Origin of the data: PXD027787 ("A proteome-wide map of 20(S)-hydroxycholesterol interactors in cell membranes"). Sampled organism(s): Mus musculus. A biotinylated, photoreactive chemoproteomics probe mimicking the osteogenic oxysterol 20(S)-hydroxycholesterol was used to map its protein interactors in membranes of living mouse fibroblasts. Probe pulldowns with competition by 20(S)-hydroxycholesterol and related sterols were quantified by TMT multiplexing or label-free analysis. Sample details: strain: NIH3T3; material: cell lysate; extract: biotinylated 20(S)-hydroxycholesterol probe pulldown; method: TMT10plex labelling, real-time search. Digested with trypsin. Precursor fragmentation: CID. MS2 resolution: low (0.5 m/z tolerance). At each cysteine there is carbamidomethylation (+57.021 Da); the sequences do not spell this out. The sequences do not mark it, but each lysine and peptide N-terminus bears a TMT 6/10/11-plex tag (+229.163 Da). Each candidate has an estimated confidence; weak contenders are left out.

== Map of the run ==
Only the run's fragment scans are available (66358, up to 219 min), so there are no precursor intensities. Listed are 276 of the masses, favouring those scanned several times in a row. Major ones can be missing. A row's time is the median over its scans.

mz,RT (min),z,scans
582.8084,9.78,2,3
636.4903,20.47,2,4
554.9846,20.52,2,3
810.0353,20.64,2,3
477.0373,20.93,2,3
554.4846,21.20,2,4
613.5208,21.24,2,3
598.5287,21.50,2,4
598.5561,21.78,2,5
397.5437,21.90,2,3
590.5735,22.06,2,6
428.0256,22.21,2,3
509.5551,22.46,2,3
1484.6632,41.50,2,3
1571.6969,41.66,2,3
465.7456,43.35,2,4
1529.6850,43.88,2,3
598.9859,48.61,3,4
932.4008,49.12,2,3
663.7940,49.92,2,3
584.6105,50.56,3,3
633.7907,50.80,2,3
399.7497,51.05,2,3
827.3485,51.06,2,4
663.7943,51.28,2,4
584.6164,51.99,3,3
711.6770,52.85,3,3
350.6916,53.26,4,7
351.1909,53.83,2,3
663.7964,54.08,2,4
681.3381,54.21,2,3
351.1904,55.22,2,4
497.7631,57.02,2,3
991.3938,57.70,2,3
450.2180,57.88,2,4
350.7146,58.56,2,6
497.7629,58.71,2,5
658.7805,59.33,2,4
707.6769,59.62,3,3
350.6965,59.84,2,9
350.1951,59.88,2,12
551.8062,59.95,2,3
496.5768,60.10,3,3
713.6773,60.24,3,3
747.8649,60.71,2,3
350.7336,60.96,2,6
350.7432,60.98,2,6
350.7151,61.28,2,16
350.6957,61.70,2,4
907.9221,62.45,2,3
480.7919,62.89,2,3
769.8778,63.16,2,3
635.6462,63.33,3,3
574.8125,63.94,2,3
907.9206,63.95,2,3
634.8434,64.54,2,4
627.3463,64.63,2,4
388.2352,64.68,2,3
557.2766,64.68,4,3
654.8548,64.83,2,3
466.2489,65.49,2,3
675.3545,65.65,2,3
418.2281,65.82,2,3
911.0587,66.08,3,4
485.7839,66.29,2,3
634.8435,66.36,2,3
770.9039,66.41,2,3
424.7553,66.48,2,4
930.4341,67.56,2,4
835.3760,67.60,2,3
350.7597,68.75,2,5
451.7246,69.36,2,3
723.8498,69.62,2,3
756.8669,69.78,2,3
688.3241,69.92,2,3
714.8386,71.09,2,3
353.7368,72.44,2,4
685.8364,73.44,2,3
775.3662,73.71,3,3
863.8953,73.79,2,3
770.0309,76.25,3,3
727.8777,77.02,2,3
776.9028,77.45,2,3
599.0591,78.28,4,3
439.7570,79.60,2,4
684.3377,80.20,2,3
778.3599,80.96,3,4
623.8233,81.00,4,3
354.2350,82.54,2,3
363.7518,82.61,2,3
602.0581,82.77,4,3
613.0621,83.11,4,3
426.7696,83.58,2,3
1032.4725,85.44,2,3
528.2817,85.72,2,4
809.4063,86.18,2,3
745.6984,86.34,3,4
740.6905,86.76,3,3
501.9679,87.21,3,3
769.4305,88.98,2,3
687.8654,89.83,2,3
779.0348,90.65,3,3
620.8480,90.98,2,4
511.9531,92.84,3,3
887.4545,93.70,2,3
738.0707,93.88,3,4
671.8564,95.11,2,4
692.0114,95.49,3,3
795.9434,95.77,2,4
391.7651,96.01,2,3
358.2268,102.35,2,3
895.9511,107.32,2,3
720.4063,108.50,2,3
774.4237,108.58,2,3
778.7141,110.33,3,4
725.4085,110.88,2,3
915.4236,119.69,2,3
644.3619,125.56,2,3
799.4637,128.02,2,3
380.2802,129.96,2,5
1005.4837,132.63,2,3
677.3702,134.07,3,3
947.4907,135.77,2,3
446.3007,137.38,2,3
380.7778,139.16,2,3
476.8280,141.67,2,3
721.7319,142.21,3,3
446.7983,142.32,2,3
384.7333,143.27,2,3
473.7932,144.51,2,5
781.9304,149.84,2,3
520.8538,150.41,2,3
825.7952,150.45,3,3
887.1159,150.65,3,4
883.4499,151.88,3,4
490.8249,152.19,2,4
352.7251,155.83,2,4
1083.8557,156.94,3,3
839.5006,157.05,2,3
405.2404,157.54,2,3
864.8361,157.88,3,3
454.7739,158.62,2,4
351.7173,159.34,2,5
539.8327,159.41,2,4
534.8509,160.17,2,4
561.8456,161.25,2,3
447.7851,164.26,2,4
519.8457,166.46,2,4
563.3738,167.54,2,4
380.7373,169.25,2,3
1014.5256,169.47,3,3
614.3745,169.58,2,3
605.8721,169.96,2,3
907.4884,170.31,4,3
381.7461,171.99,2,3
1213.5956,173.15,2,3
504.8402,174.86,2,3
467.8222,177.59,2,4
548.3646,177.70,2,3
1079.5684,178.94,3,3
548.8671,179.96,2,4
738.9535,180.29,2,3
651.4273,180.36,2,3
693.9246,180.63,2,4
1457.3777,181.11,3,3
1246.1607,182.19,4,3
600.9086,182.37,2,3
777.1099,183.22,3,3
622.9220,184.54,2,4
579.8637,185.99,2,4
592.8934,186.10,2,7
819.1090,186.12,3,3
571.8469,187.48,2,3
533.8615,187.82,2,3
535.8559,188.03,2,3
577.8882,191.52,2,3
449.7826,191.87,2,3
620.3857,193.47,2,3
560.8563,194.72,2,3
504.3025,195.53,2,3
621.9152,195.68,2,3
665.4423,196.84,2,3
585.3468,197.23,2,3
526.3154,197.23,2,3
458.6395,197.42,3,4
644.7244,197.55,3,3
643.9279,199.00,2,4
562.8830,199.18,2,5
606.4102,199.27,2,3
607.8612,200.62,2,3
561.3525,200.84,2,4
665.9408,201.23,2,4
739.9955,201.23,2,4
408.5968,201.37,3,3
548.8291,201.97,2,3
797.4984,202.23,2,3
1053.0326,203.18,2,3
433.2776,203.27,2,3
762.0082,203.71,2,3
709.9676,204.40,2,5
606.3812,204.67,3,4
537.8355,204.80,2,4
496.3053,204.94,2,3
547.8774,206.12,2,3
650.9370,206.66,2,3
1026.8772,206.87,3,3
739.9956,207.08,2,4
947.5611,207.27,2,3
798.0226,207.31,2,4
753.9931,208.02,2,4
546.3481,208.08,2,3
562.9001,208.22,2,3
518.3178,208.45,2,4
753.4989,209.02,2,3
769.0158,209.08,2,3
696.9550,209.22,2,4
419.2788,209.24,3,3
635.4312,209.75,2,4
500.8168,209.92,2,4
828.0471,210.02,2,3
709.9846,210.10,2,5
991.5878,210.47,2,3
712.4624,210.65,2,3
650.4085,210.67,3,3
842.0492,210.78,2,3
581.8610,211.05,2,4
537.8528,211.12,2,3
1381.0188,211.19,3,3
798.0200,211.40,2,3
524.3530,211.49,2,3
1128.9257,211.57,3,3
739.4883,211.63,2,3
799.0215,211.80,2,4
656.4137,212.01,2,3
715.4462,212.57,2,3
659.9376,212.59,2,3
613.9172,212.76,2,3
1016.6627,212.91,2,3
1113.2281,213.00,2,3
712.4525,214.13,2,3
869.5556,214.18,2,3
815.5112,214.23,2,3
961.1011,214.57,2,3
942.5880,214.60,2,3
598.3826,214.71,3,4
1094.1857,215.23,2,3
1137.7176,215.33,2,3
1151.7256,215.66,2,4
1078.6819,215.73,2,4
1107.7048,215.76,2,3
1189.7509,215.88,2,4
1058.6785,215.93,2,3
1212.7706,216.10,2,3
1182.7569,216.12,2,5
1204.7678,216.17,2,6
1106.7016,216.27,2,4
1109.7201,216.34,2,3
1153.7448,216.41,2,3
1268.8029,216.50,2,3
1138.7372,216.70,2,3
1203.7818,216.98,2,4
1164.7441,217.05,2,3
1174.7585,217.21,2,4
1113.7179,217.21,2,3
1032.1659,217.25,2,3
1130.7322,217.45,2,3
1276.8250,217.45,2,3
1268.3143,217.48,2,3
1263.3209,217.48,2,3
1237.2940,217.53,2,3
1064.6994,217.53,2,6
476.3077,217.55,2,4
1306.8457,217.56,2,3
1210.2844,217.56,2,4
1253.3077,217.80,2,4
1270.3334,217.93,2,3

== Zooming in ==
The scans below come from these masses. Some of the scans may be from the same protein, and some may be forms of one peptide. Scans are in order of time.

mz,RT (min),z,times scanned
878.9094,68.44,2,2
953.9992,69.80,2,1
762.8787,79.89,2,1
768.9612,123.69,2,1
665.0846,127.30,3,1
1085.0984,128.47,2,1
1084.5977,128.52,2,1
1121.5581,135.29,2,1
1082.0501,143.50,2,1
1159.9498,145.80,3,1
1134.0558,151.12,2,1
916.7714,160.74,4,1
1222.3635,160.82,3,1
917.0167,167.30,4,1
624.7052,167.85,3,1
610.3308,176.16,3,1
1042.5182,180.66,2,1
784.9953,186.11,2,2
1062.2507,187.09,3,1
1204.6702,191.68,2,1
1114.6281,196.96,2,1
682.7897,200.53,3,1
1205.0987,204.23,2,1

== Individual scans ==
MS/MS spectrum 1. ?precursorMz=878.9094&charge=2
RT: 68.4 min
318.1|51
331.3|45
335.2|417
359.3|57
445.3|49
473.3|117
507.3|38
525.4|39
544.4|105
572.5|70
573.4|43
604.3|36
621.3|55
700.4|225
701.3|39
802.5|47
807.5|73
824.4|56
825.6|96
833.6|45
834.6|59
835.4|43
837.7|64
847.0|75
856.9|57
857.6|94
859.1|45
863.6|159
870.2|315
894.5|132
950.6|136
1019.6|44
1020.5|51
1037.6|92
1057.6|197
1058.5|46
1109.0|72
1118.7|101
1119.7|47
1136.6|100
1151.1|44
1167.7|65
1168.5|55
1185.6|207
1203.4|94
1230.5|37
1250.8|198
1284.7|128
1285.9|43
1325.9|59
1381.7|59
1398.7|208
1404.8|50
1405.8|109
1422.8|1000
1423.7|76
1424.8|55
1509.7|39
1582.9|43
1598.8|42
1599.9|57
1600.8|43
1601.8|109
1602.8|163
Peptide candidates:
#1 ENVQYSSVNGDCR (prob. 0.99)
Peak annotations: 1422.8: b11; 335.2: y2; 870.2: p-H2O²⁺; 700.4: b4; 1398.7: y12; 1185.6: y10; 1250.8: b9; 1057.6: y9; 863.6: b5; 950.6: b6; 894.5: y8; 1284.7: y11; 473.3: b2; 1405.8: b11-NH3; 544.4: a3; 1118.7: b8-H2O; 1136.6: b8; 1037.6: b7; 1423.7: b11 13C; 807.5: y7; 572.5: b3; 1167.7: y10-H2O; 1381.7: y12-NH3; 359.3: b1; 621.3: y5; 1020.5: b7-NH3; 318.1: y2-NH3; 1404.8: b11-H2O; 445.3: a2; 1058.5: y9 13C; 331.3: a1; 1019.6: b7-H2O; 1582.9: b12; 1285.9: y11 13C; 701.3: b4 13C; 507.3: y4; 604.3: y5-NH3

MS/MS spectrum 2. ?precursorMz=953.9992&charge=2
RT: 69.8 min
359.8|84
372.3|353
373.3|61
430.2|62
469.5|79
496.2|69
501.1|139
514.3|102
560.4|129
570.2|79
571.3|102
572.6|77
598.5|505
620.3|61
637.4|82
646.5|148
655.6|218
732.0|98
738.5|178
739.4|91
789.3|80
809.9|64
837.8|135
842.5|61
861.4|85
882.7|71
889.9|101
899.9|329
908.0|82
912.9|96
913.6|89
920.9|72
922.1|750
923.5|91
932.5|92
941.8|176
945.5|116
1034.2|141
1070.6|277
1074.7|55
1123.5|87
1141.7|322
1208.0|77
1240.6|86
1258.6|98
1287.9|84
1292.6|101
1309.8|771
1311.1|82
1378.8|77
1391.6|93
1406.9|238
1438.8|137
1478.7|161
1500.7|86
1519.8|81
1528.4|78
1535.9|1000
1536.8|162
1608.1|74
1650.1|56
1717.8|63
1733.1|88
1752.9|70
Peptide candidates:
#1 AAPEPAAGGGGAAAQAPSAR (prob. 0.99)
Peak annotations: 1535.9: y18; 1309.8: y16; 598.5: b4; 372.3: b2; 1141.7: y14; 1070.6: y13; 1406.9: b15; 655.6: y16²⁺; 738.5: a6; 1536.8: y18 13C; 646.5: y16-H2O²⁺; 1438.8: y17; 571.3: y14²⁺; 1733.1: b19; 469.5: b3; 1378.8: a15; 882.7: y10-NH3; 430.2: y4; 373.3: b2 13C; 842.5: y9

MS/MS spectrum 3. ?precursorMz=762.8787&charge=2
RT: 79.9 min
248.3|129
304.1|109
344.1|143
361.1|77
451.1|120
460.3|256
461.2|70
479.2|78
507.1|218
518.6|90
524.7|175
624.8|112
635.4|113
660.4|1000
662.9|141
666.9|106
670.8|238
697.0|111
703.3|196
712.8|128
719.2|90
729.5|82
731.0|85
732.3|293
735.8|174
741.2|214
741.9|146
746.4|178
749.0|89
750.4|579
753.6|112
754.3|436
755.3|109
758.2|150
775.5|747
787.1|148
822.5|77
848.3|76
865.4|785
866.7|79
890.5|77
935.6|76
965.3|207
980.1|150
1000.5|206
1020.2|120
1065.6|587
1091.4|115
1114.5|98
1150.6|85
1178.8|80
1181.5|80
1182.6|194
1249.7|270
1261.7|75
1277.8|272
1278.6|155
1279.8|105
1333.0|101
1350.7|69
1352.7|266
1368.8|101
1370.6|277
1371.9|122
Peptide candidates:
#1 NYQDDAELATR (prob. 0.99)
Peak annotations: 660.4: y6; 865.4: b5; 775.5: y7; 1065.6: b7; 750.4: b4; 754.3: p-H2O²⁺; 1249.7: b9; 460.3: y4; 1000.5: y9-H2O; 635.4: b3; 1150.6: a8; 1181.5: y10; 1178.8: b8; 890.5: y8; 461.2: y4 13C; 1350.7: b10

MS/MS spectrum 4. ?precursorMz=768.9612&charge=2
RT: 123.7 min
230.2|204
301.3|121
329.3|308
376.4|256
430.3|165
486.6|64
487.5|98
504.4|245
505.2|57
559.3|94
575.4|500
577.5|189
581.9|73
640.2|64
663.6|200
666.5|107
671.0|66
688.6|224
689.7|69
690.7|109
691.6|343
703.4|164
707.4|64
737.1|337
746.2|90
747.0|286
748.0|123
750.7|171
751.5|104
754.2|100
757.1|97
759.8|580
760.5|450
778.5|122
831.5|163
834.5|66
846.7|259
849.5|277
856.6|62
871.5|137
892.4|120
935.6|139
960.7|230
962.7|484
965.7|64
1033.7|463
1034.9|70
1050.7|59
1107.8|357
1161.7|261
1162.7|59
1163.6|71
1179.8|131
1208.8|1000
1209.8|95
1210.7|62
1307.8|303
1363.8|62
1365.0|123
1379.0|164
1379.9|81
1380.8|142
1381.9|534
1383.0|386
Peptide candidates:
#1 VTFNSALAQK (prob. 0.99)
Peak annotations: 1208.8: y9; 575.4: y3; 962.7: b7; 1033.7: b8; 1107.8: y8; 691.6: b4; 329.3: b1; 849.5: b6; 1161.7: b9; 846.7: y6; 376.4: y1; 504.4: y2; 960.7: y7; 688.6: y4; 663.6: a4; 577.5: b3; 430.3: b2; 831.5: b6-H2O; 778.5: b5; 301.3: a1; 487.5: y2-NH3; 1209.8: y9 13C; 559.3: b3-H2O; 689.7: y4 13C; 1162.7: b9 13C

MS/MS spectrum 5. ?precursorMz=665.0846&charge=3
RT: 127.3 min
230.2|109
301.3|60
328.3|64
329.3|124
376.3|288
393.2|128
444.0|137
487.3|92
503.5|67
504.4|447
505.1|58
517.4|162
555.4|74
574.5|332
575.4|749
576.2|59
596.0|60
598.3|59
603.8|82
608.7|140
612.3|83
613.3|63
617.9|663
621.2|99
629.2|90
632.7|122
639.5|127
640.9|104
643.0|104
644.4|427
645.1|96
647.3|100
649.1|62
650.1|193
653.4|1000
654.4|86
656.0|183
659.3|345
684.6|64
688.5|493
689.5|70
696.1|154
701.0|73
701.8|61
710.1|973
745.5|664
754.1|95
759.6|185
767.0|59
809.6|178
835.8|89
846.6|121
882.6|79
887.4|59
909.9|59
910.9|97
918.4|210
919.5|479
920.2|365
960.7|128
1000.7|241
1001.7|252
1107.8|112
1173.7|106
Compared with scan 4, the neutral mass is about 456.32 Da heavier. The peaks in common include that scan's b1, y1, y2, y3, y4, y6, y7 and y8.
Peptide candidates:
#1 VKVTFNSALAQK (prob. 0.99)
Peak annotations: 653.4: b8²⁺; 710.1: b9²⁺; 575.4: y3; 745.5: b10²⁺; 617.9: b7²⁺; 688.5: y4; 504.4: y2; 644.4: b8-H2O²⁺; 659.3: p-H2O³⁺; 574.5: b6²⁺; 376.3: y1; 759.6: y5; 809.6: b11²⁺; 517.4: b5²⁺; 444.0: b4²⁺; 960.7: y7; 329.3: b1; 846.6: y6; 1107.8: y8; 487.3: y2-NH3; 701.0: b9-H2O²⁺; 689.5: y4 13C; 596.0: y9-H2O²⁺; 301.3: a1

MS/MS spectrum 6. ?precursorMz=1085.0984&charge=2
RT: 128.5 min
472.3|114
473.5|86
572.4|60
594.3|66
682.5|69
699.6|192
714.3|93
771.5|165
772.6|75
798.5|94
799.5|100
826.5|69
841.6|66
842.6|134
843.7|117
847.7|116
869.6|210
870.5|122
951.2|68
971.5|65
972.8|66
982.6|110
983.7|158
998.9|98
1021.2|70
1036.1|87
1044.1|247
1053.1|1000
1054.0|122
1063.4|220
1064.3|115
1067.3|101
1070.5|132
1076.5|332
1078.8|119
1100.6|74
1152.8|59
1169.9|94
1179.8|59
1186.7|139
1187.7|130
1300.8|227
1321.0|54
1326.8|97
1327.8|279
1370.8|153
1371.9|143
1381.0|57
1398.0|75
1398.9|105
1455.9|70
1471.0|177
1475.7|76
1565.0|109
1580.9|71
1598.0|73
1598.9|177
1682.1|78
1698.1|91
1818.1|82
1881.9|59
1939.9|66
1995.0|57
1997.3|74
Peptide candidates:
#1 NQVQVALSQ[+0.9840]EAGPETVLR (prob. 0.70)
#2 NQVQVALSQEAGPETVLR at M+1 (prob. 0.15)
#3 another sequence or form (prob. 0.15)
The extra dalton could be deamidation or an isotope peak.
Peak annotations, assuming the first: 1076.5: p-H2O²⁺; 1327.8: b10; 1300.8: y12; 869.6: b6; 699.6: b4; 1598.9: y15; 1471.0: y14; 771.5: y7; 1370.8: a11; 1371.9: y13; 842.6: y8; 1187.7: y11; 870.5: b6 13C; 472.3: b2; 982.6: b7; 1398.9: b11; 798.5: b5; 1698.1: y16; 1682.1: b14; 772.6: y7 13C; 1100.6: y10; 1580.9: y15-H2O; 1455.9: b12; 682.5: b4-NH3; 841.6: a6; 594.3: y11²⁺; 971.5: y9; 1995.0: b17

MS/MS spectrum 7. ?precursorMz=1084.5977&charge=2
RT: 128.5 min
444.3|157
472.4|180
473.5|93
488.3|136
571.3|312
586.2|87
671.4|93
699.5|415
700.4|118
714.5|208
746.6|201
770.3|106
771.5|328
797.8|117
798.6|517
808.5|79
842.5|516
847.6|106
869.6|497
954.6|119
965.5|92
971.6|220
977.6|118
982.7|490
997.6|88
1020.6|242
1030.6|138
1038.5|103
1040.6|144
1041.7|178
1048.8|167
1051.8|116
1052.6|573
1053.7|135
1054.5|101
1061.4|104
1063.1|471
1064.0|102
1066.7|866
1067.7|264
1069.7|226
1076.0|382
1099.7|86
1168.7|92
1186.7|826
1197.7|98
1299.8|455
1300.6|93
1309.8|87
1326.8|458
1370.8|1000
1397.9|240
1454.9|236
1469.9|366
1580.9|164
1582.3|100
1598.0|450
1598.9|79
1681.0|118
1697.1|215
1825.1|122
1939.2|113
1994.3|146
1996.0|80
Peptide candidates:
#1 NQVQVALSQEAGPETVLR (prob. 0.99)
Peak annotations: 1370.8: y13; 1186.7: y11; 1052.6: b8-NH3; 798.6: b5; 842.5: y8; 869.6: b6; 982.7: b7; 1326.8: b10; 1299.8: y12; 1598.0: y15; 699.5: b4; 1076.0: p-H2O²⁺; 1469.9: y14; 771.5: y7; 571.3: b3; 1397.9: b11; 1454.9: b12; 1069.7: b8; 971.6: y9; 1697.1: y16; 714.5: y6; 472.4: b2; 1041.7: a8; 1580.9: y15-NH3; 444.3: a2; 488.3: y4; 1053.7: b8-NH3 13C; 1825.1: y17; 954.6: y9-NH3; 1681.0: b14; 700.4: b4 13C; 1051.8: b8-H2O; 1197.7: b9; 1300.6: y12 13C; 671.4: a4; 1168.7: y11-H2O; 1309.8: b10-NH3; 1099.7: y10; 1598.9: y15 13C

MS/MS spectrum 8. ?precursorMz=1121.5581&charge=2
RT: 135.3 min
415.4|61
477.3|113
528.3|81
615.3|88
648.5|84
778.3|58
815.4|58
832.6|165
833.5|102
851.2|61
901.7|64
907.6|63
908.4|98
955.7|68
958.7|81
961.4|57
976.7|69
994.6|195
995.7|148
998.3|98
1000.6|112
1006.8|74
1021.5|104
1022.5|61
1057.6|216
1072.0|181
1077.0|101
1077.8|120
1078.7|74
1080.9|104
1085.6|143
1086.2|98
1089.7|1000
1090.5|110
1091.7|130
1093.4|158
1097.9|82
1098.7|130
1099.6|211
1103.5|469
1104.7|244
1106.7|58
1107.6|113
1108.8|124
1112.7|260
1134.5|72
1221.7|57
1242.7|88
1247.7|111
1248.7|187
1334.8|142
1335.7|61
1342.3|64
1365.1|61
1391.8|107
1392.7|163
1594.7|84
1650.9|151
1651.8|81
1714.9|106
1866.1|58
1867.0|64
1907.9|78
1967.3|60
Peptide candidates: unknown

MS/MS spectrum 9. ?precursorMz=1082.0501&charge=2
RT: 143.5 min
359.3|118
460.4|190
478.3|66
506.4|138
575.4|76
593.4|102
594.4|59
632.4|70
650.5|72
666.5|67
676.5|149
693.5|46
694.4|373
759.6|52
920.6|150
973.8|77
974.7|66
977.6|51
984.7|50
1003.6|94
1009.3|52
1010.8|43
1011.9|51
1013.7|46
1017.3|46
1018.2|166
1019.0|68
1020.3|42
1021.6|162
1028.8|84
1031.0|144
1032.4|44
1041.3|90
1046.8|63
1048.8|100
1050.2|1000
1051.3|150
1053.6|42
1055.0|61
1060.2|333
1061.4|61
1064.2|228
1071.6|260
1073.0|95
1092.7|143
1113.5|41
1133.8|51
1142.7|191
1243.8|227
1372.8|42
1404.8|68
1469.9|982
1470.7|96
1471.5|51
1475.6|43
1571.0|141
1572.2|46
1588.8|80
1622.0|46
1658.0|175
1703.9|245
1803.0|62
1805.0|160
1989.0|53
Peptide candidates:
#1 EFSTPETAPSQALDVWR (prob. 0.99)
Peak annotations: 1469.9: y13; 694.4: b4; 1071.6: y9; 1703.9: b14; 1243.8: y11; 1142.7: y10; 460.4: y3; 1658.0: y15; 1021.6: b7; 1805.0: y16; 920.6: b6; 676.5: b4-H2O; 1092.7: b8; 1571.0: y14; 506.4: b2; 359.3: b1; 593.4: b3; 1470.7: y13 13C; 1073.0: p-H2O²⁺; 1003.6: b7-H2O; 1588.8: b13; 1404.8: b11; 666.5: a4; 478.3: a2; 1803.0: b15; 1989.0: b16; 759.6: y6; 1053.6: y9-H2O; 1372.8: y12

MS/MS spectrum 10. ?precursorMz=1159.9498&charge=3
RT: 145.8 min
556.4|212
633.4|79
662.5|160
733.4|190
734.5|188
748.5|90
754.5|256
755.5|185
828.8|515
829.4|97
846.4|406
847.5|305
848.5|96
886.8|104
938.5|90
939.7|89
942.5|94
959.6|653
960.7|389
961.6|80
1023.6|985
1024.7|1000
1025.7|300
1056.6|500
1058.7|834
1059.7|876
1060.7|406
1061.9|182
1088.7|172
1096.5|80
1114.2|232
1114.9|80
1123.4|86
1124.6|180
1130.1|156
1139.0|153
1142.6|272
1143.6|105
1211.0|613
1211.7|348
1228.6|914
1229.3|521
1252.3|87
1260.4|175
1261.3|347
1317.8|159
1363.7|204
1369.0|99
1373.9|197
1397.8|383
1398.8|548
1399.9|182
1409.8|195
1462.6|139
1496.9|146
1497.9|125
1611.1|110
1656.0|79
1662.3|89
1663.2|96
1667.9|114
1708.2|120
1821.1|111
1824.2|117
Peptide candidates:
#1 SSEEALIVPPDAVAVDCKDPGDVVPVGQR (prob. 0.90)
Peak annotations: 1023.6: y10; 1228.6: b19²⁺; 1058.7: b8; 959.6: b7; 1211.0: y21²⁺; 846.4: b6; 960.7: b7 13C; 754.5: y7; 556.4: y5; 733.4: b5; 1260.4: y22²⁺; 662.5: b4; 748.5: y12²⁺; 1656.0: y13

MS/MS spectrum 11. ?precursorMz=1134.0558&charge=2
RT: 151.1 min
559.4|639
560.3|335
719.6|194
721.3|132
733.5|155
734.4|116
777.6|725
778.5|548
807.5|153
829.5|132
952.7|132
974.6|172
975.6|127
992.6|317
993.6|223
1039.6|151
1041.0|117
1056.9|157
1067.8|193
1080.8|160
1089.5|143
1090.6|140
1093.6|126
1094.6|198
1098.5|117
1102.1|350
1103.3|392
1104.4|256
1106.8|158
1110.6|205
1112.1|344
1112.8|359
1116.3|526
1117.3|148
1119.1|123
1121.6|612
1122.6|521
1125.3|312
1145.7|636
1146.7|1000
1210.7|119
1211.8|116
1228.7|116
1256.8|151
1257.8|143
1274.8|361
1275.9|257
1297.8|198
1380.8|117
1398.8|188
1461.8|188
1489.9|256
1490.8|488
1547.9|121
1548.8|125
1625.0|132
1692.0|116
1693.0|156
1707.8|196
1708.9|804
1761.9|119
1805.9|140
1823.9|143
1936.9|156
Peptide candidates:
#1 TLDCSWEPGVDTTLTWR at M+1 (prob. 0.90)
Peak annotations: 777.6: y6; 559.4: b3; 1145.7: y10; 1121.6: b7; 1122.6: b7 13C; 1274.8: y11; 992.6: b6; 1275.9: y11 13C; 1489.9: b11; 993.6: b6 13C; 1707.8: y14; 719.6: b4; 1461.8: a11; 974.6: b6-H2O or y8-NH3; 1256.8: y11-H2O; 1257.8: y11-H2O 13C; 1805.9: y15-NH3; 1093.6: a7; 1548.8: y13 13C; 1547.9: y13; 1692.0: b13

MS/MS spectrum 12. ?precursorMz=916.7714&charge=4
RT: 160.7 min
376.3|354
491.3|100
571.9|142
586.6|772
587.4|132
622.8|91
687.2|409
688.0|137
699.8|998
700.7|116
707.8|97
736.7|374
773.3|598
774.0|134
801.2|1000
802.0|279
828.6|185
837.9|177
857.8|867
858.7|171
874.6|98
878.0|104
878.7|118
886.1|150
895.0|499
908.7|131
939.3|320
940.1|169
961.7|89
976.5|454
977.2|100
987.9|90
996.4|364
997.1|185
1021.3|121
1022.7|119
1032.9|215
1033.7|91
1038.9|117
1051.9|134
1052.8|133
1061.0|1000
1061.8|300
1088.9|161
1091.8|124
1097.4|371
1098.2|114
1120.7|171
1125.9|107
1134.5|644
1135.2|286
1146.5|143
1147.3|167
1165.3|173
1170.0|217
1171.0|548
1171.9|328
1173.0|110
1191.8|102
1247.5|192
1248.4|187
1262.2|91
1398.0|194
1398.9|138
Peptide candidates:
#1 NALKQETEVELYNEFPEPIKLDK (prob. 0.99)
Peak annotations: 801.2: b10²⁺; 1061.0: b14²⁺; 699.8: y8²⁺; 857.8: b11²⁺; 586.6: y6²⁺ or y3-H2O; 1134.5: b15²⁺; 773.3: y9²⁺; 895.0: y11²⁺; 976.5: y12²⁺; 687.2: b8²⁺; 736.7: b9²⁺; 1097.4: y14²⁺; 996.4: b13²⁺; 376.3: y1; 939.3: b12²⁺; 1032.9: y13²⁺; 1398.0: y8; 1247.5: b17²⁺; 1398.9: y8 13C; 1051.9: b14-H2O²⁺; 1021.3: b20³⁺; 491.3: y2; 622.8: b7²⁺; 961.7: y4

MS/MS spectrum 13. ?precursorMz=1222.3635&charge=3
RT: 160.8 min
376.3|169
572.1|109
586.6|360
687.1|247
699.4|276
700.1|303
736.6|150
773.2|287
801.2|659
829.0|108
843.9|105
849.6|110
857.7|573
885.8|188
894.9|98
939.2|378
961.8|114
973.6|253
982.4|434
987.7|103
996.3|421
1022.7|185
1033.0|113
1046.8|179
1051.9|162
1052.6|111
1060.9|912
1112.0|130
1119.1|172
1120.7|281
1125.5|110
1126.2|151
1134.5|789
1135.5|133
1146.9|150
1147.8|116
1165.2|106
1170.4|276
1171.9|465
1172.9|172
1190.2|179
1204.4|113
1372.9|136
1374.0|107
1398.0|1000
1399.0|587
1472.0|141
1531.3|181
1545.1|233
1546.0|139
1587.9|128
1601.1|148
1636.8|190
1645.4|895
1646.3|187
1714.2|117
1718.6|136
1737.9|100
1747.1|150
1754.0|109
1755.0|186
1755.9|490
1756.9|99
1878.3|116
Compared with scan 12, the neutral mass is about 1.01 Da heavier. The peaks in common include scan 12's b13²⁺, b14²⁺, b15²⁺, y1, y4, y8, y9²⁺ and y13²⁺.
Peptide candidates:
#1 NALKQETEVELYN[+0.9840]EFPEPIKLDK (prob. 0.85)
#2 another sequence or form (prob. 0.15)
Peak annotations: 1398.0: y8; 1060.9: b14²⁺; 1645.4: b22²⁺; 1134.5: b15²⁺; 801.2: b10²⁺; 1399.0: y8 13C; 857.7: b11²⁺; 1171.9: y6; 996.3: b13²⁺; 939.2: b12²⁺; 586.6: y6²⁺; 773.2: y9²⁺; 687.1: b8²⁺; 1545.1: y9; 885.8: b4; 1531.3: b20²⁺; 1046.8: y20³⁺; 1172.9: y6 13C; 376.3: y1; 736.6: b9²⁺; 1601.1: b10; 1472.0: b9; 1546.0: y9 13C; 1372.9: b8; 1587.9: b21²⁺; 1714.2: b11; 961.8: y4; 1033.0: y13²⁺; 572.1: b6²⁺; 1374.0: b8 13C; 987.7: b13-H2O²⁺

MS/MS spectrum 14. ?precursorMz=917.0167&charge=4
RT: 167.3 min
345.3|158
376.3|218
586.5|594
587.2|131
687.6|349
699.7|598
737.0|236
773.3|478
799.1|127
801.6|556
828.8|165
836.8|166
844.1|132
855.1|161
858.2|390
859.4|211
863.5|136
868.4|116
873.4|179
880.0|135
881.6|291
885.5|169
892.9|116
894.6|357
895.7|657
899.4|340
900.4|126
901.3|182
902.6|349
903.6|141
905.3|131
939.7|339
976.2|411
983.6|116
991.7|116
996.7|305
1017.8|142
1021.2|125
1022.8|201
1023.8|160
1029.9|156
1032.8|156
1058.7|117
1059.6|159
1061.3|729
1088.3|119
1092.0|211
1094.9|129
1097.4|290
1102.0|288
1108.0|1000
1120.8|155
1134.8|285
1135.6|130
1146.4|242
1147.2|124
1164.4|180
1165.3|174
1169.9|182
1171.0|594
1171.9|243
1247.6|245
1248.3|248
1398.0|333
The same neutral mass as scan 13, at another charge, but 6 min later. A modification may sit on another residue here, which would move the fragments between the two sites. Recurring here: scan 13's b13²⁺, b14²⁺, b15²⁺, y1, y6²⁺, y8, y9²⁺ and y13²⁺.
Peptide candidates:
#1 N[+0.9840]ALKQETEVELYNEFPEPIKLDK (prob. 0.60)
#2 NALKQ[+0.9840]ETEVELYNEFPEPIKLDK (prob. 0.30)
These differ only in where the modification sits.
Peak annotations, assuming the first: 1108.0: y22³⁺; 1061.3: b14²⁺; 699.7: y8²⁺; 586.5: y6²⁺; 801.6: b10²⁺; 773.3: y9²⁺; 976.2: y12²⁺; 858.2: b11²⁺; 894.6: y11²⁺; 687.6: b8²⁺; 939.7: b12²⁺; 1398.0: y8; 996.7: b13²⁺; 1097.4: y14²⁺ or b22³⁺; 1134.8: b15²⁺; 1247.6: b17²⁺; 737.0: b9²⁺; 376.3: y1; 345.3: b1; 1032.8: y13²⁺; 1088.3: y14-H2O²⁺

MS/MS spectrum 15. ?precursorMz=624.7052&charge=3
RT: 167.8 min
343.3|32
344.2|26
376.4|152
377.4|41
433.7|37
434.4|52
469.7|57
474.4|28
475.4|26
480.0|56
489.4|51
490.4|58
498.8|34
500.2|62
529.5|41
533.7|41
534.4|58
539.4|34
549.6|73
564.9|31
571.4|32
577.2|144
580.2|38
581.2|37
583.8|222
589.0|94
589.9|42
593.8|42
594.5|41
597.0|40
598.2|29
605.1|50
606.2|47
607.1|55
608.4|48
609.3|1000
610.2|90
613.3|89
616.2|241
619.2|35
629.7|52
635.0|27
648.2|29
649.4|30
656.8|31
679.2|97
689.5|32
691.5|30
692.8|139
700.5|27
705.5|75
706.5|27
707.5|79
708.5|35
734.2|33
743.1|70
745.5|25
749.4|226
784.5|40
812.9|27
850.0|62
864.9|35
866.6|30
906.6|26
Peptide candidates:
#1 QMVVPGSLASPSLK (prob. 0.45)
#2 another sequence or form (prob. 0.55)
Peak annotations: 376.4: y1; 692.8: y12²⁺ or b12²⁺; 377.4: y1 13C; 784.5: b5

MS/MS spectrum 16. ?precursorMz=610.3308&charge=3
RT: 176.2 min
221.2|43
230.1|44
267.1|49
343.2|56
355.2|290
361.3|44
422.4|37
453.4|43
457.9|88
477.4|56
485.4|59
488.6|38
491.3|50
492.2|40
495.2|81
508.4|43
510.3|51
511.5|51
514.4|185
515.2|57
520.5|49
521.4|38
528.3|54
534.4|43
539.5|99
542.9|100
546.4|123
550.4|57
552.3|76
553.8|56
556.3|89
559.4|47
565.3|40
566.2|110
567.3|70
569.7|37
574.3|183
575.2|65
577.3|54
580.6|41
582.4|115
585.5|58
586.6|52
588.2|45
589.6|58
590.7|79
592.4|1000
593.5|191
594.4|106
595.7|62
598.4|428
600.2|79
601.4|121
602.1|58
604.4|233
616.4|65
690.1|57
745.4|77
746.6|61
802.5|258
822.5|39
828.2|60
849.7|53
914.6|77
Peptide candidates:
#1 IENVDNLGFFIYR (prob. 0.99)
Peak annotations: 598.4: y4; 802.5: y6; 604.4: p-H2O³⁺; 514.4: b7²⁺; 542.9: b8²⁺; 457.9: b6²⁺; 914.6: b6; 745.4: y5; 343.2: b1

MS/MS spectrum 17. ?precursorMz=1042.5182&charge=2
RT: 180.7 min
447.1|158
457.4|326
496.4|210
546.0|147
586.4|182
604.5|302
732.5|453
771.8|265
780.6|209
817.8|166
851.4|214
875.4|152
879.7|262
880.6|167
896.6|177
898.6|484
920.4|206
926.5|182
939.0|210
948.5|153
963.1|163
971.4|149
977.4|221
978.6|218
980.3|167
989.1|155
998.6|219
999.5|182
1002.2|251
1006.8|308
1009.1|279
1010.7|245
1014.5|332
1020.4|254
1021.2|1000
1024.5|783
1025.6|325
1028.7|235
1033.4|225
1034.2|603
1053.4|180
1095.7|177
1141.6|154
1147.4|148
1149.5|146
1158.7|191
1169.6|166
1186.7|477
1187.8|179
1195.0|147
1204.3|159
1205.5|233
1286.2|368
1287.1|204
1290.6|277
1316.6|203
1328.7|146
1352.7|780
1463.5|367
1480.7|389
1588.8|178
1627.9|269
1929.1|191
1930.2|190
Peptide candidates:
#1 NLFQFCFPAAYYASR (prob. 0.90)
Peak annotations: 1352.7: y11; 898.6: y8; 1186.7: b7; 732.5: b4; 1480.7: y12; 457.4: b2; 604.5: b3; 1627.9: y13; 879.7: b5; 1028.7: y9-NH3; 1205.5: y10; 1033.4: p-H2O²⁺; 496.4: y4; 1158.7: a7; 586.4: b3-H2O; 1187.8: b7 13C; 1588.8: b11; 1169.6: b7-NH3

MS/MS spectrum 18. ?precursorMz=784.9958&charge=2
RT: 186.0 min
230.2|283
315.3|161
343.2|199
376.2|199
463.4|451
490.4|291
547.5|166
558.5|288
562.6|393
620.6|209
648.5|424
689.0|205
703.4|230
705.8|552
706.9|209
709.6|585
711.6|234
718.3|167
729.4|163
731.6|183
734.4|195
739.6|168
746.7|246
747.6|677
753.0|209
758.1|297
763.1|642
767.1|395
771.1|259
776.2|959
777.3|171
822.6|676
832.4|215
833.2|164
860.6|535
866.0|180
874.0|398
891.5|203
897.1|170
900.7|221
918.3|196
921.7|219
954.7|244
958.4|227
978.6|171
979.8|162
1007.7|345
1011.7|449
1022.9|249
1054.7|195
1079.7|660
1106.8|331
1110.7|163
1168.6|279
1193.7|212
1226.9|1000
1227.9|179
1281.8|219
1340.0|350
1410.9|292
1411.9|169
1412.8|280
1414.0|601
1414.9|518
Peptide candidates:
#1 IFGTVLFVSK (prob. 0.99)
Peak annotations: 1226.9: y9; 776.2: p-H2O²⁺; 747.6: b5; 822.6: y5; 1079.7: y8; 709.6: y4; 860.6: b6; 463.4: y2; 648.5: b4; 562.6: y3; 1007.7: b7; 1106.8: b8; 490.4: b2; 921.7: y6; 1193.7: b9; 620.6: a4; 1227.9: y9 13C; 547.5: b3; 315.3: a1

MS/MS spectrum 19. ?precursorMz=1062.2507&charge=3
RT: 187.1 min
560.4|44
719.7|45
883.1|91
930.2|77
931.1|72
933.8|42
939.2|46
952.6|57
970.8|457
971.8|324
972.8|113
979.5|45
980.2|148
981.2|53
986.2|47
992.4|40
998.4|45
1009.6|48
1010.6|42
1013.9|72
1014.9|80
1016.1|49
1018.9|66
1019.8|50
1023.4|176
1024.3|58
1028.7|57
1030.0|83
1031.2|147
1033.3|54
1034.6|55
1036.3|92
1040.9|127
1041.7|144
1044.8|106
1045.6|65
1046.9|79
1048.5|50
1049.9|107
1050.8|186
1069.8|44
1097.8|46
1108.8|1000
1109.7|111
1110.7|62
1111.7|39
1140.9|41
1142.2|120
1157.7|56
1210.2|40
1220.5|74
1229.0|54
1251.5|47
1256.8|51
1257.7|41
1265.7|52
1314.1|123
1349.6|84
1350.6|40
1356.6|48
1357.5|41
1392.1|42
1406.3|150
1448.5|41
Peptide candidates:
#1 VDIDDHTDLAIEYEVSAVPTVLAIK (prob. 0.80)
#2 another sequence or form (prob. 0.20)
Peak annotations: 970.8: y7; 971.8: y7 13C; 1023.4: y17²⁺ or b16²⁺; 952.6: y7-H2O; 1256.8: b21²⁺; 979.5: b15²⁺; 1069.8: y8; 560.4: y3; 1140.9: y9

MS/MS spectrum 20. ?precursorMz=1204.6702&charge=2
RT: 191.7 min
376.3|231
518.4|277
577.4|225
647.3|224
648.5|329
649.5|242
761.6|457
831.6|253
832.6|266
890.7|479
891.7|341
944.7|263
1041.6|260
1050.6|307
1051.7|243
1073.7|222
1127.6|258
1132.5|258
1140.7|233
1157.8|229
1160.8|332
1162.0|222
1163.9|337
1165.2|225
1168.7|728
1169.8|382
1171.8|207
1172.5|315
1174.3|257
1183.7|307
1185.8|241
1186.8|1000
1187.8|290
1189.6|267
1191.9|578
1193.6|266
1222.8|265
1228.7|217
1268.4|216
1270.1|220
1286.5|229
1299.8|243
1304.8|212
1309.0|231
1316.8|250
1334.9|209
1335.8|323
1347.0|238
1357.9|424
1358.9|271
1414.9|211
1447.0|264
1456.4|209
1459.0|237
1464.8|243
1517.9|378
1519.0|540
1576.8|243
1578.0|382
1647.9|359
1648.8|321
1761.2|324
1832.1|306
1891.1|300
Peptide candidates:
#1 FSLALECGN[+0.9840]IEIALEAAK (prob. 0.55)
#2 FSLALECGNIEIALEAAK at M+1 (prob. 0.35)
The extra dalton could be deamidation or an isotope peak.
Peak annotations, assuming the first: 1186.8: y9; 1519.0: y12; 890.7: b6; 761.6: b5; 1578.0: b12; 1647.9: y13; 891.7: b6 13C; 648.5: b4; 1761.2: y14; 1335.8: b10; 1648.8: y13 13C; 1050.6: b7; 1832.1: y15; 1891.1: b15; 1187.8: y9 13C; 518.4: y3; 1358.9: y11; 1222.8: b9; 944.7: y7; 831.6: y6; 1464.8: b11; 1051.7: b7 13C; 376.3: y1; 577.4: b3; 1073.7: y8

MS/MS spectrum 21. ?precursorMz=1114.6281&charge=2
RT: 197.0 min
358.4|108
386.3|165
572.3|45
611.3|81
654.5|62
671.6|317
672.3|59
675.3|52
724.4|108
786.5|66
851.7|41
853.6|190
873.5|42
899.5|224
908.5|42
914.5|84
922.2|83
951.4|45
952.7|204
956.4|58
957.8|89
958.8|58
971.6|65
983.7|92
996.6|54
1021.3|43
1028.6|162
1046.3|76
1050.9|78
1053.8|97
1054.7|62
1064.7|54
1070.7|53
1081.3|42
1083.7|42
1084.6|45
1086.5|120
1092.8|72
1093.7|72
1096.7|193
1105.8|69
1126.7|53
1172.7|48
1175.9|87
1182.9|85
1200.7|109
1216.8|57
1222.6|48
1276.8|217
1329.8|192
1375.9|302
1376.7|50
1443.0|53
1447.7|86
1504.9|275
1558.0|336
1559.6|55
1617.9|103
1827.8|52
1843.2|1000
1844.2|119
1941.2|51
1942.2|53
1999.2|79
Peptide candidates:
#1 GVPQIEVTFEIDVNGILR (prob. 0.50)
#2 GVPQIEVTFEIDVNGIIR (prob. 0.50)
The sequence fits with Ile and with Leu.
Peak annotations, assuming the first: 1843.2: y16; 1558.0: b12; 671.6: y6; 1375.9: y12; 1504.9: y13; 899.5: y8; 1276.8: y11; 952.7: b7; 1329.8: b10; 853.6: b6; 386.3: b2; 1028.6: y9; 1844.2: y16 13C; 1200.7: b9; 358.4: a2; 724.4: b5; 1617.9: y14; 1053.8: b8; 1175.9: y10; 1182.9: b9-H2O; 922.2: y16²⁺; 611.3: b4; 1105.8: p-H2O²⁺; 786.5: y7; 971.6: y17²⁺; 654.5: y6-NH3; 1054.7: b8 13C; 1443.0: b11; 1941.2: b16; 1376.7: y12 13C; 873.5: y15²⁺

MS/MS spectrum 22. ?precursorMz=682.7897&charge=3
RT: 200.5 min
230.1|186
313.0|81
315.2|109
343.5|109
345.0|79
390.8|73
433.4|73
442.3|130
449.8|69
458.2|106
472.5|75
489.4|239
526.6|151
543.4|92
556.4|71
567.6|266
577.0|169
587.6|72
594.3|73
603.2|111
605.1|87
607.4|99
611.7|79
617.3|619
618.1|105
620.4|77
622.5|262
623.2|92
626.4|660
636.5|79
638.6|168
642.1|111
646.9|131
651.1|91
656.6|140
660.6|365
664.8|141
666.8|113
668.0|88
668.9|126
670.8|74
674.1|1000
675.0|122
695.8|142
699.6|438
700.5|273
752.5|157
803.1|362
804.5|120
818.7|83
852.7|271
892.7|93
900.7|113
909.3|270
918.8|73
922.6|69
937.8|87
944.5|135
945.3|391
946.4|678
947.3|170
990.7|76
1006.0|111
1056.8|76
Peptide candidates:
#1 IVTLFWKPLLK at M+1 (prob. 0.99)
Peak annotations: 674.1: b7²⁺; 699.6: y4; 489.4: y2; 752.5: y8²⁺; 695.8: y7²⁺; 656.6: b4; 442.3: b2; 343.5: b1; 543.4: b3; 1056.8: y5; 472.5: y2-NH3

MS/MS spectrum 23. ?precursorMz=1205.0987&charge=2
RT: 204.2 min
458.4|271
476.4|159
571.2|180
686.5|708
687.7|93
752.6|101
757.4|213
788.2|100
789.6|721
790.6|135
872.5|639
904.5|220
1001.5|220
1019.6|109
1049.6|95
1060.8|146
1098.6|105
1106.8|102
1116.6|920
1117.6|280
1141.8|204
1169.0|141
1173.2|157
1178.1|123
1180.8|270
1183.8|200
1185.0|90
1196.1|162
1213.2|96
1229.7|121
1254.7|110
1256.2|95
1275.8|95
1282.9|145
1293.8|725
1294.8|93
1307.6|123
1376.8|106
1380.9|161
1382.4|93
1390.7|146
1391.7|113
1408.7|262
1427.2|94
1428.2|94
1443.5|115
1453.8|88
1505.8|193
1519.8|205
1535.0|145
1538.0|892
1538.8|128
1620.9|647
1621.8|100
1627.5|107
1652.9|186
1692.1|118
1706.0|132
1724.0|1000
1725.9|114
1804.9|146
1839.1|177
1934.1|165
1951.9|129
Peptide candidates:
#1 VELDADEDIFEDALETISR (prob. 0.99)
Peak annotations: 1724.0: y15; 1116.6: b8; 1538.0: y13; 1293.8: y11; 789.6: y7; 686.5: b4; 1620.9: b12; 872.5: b6; 1117.6: b8 13C; 458.4: b2; 1180.8: y10; 1408.7: y12; 1001.5: b7; 904.5: y8; 757.4: b5; 1519.8: y13-H2O; 1505.8: b11; 1652.9: y14; 571.2: b3; 1839.1: y16; 1934.1: b15; 1196.1: p-H2O²⁺; 476.4: y4; 1804.9: b14; 1390.7: y12-H2O; 790.6: y7 13C; 1706.0: y15-H2O; 1951.9: y17; 1538.8: y13 13C; 1229.7: b9; 1391.7: y12-H2O 13C; 1376.8: b10; 1098.6: b8-H2O; 1621.8: b12 13C; 1275.8: y11-H2O; 687.7: b4 13C; 1294.8: y11 13C

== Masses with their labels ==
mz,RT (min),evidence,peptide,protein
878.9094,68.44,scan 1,ENVQYSSVNGDCR,Pvr
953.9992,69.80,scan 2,AAPEPAAGGGGAAAQAPSAR,Crls1
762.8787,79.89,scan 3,NYQDDAELATR,Ctnnb1 (or a close relative)
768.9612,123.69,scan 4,VTFNSALAQK,Itm2b
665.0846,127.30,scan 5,VKVTFNSALAQK,Itm2b
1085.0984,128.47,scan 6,NQVQVALSQ[+0.9840]EAGPETVLR (uncertain),Rusf1
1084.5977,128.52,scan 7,NQVQVALSQEAGPETVLR,Rusf1
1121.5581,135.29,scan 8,unassigned,-
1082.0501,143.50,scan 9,EFSTPETAPSQALDVWR,Osmr
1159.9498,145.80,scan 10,SSEEALIVPPDAVAVDCKDPGDVVPVGQR,Itm2b
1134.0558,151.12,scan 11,TLDCSWEPGVDTTLTWR at M+1,Osmr
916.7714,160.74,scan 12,NALKQETEVELYNEFPEPIKLDK,Rab7a
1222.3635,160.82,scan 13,NALKQETEVELYN[+0.9840]EFPEPIKLDK,Rab7a
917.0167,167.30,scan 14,N[+0.9840]ALKQETEVELYNEFPEPIKLDK (site uncertain),Rab7a
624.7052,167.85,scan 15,QMVVPGSLASPSLK (only a guess),"Osmr, if the peptide is right"
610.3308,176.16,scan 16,IENVDNLGFFIYR,Itm2b
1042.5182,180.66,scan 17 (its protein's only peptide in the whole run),NLFQFCFPAAYYASR,G6pc3 (rests on one peptide)
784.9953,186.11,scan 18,IFGTVLFVSK,Osmr
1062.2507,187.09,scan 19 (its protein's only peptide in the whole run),VDIDDHTDLAIEYEVSAVPTVLAIK (uncertain),"Txn2, if the peptide is right (rests on one peptide)"
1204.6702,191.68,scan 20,FSLALECGN[+0.9840]IEIALEAAK (uncertain),Copa
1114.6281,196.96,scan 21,GVPQIEVTFEIDVNGILR (I or L uncertain),Hspa5
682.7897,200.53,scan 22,IVTLFWKPLLK at M+1,Osmr
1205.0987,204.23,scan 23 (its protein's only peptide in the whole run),VELDADEDIFEDALETISR,Ttc39b (rests on one peptide)

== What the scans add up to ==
- Scans 4, 5, 10 and 16: 4 peptides of Integral membrane protein 2B (Itm2b, O89051). These scans cover residues 2-13, 22-50 and 209-221 of its 266 residues.
- Scans 9, 11, 18 and 22: 4 peptides of Oncostatin-M-specific receptor subunit beta (Osmr, O70458). These scans cover residues 223-232, 249-265, 419-435 and 445-455 of its 971 residues. Scan 15 may belong here too.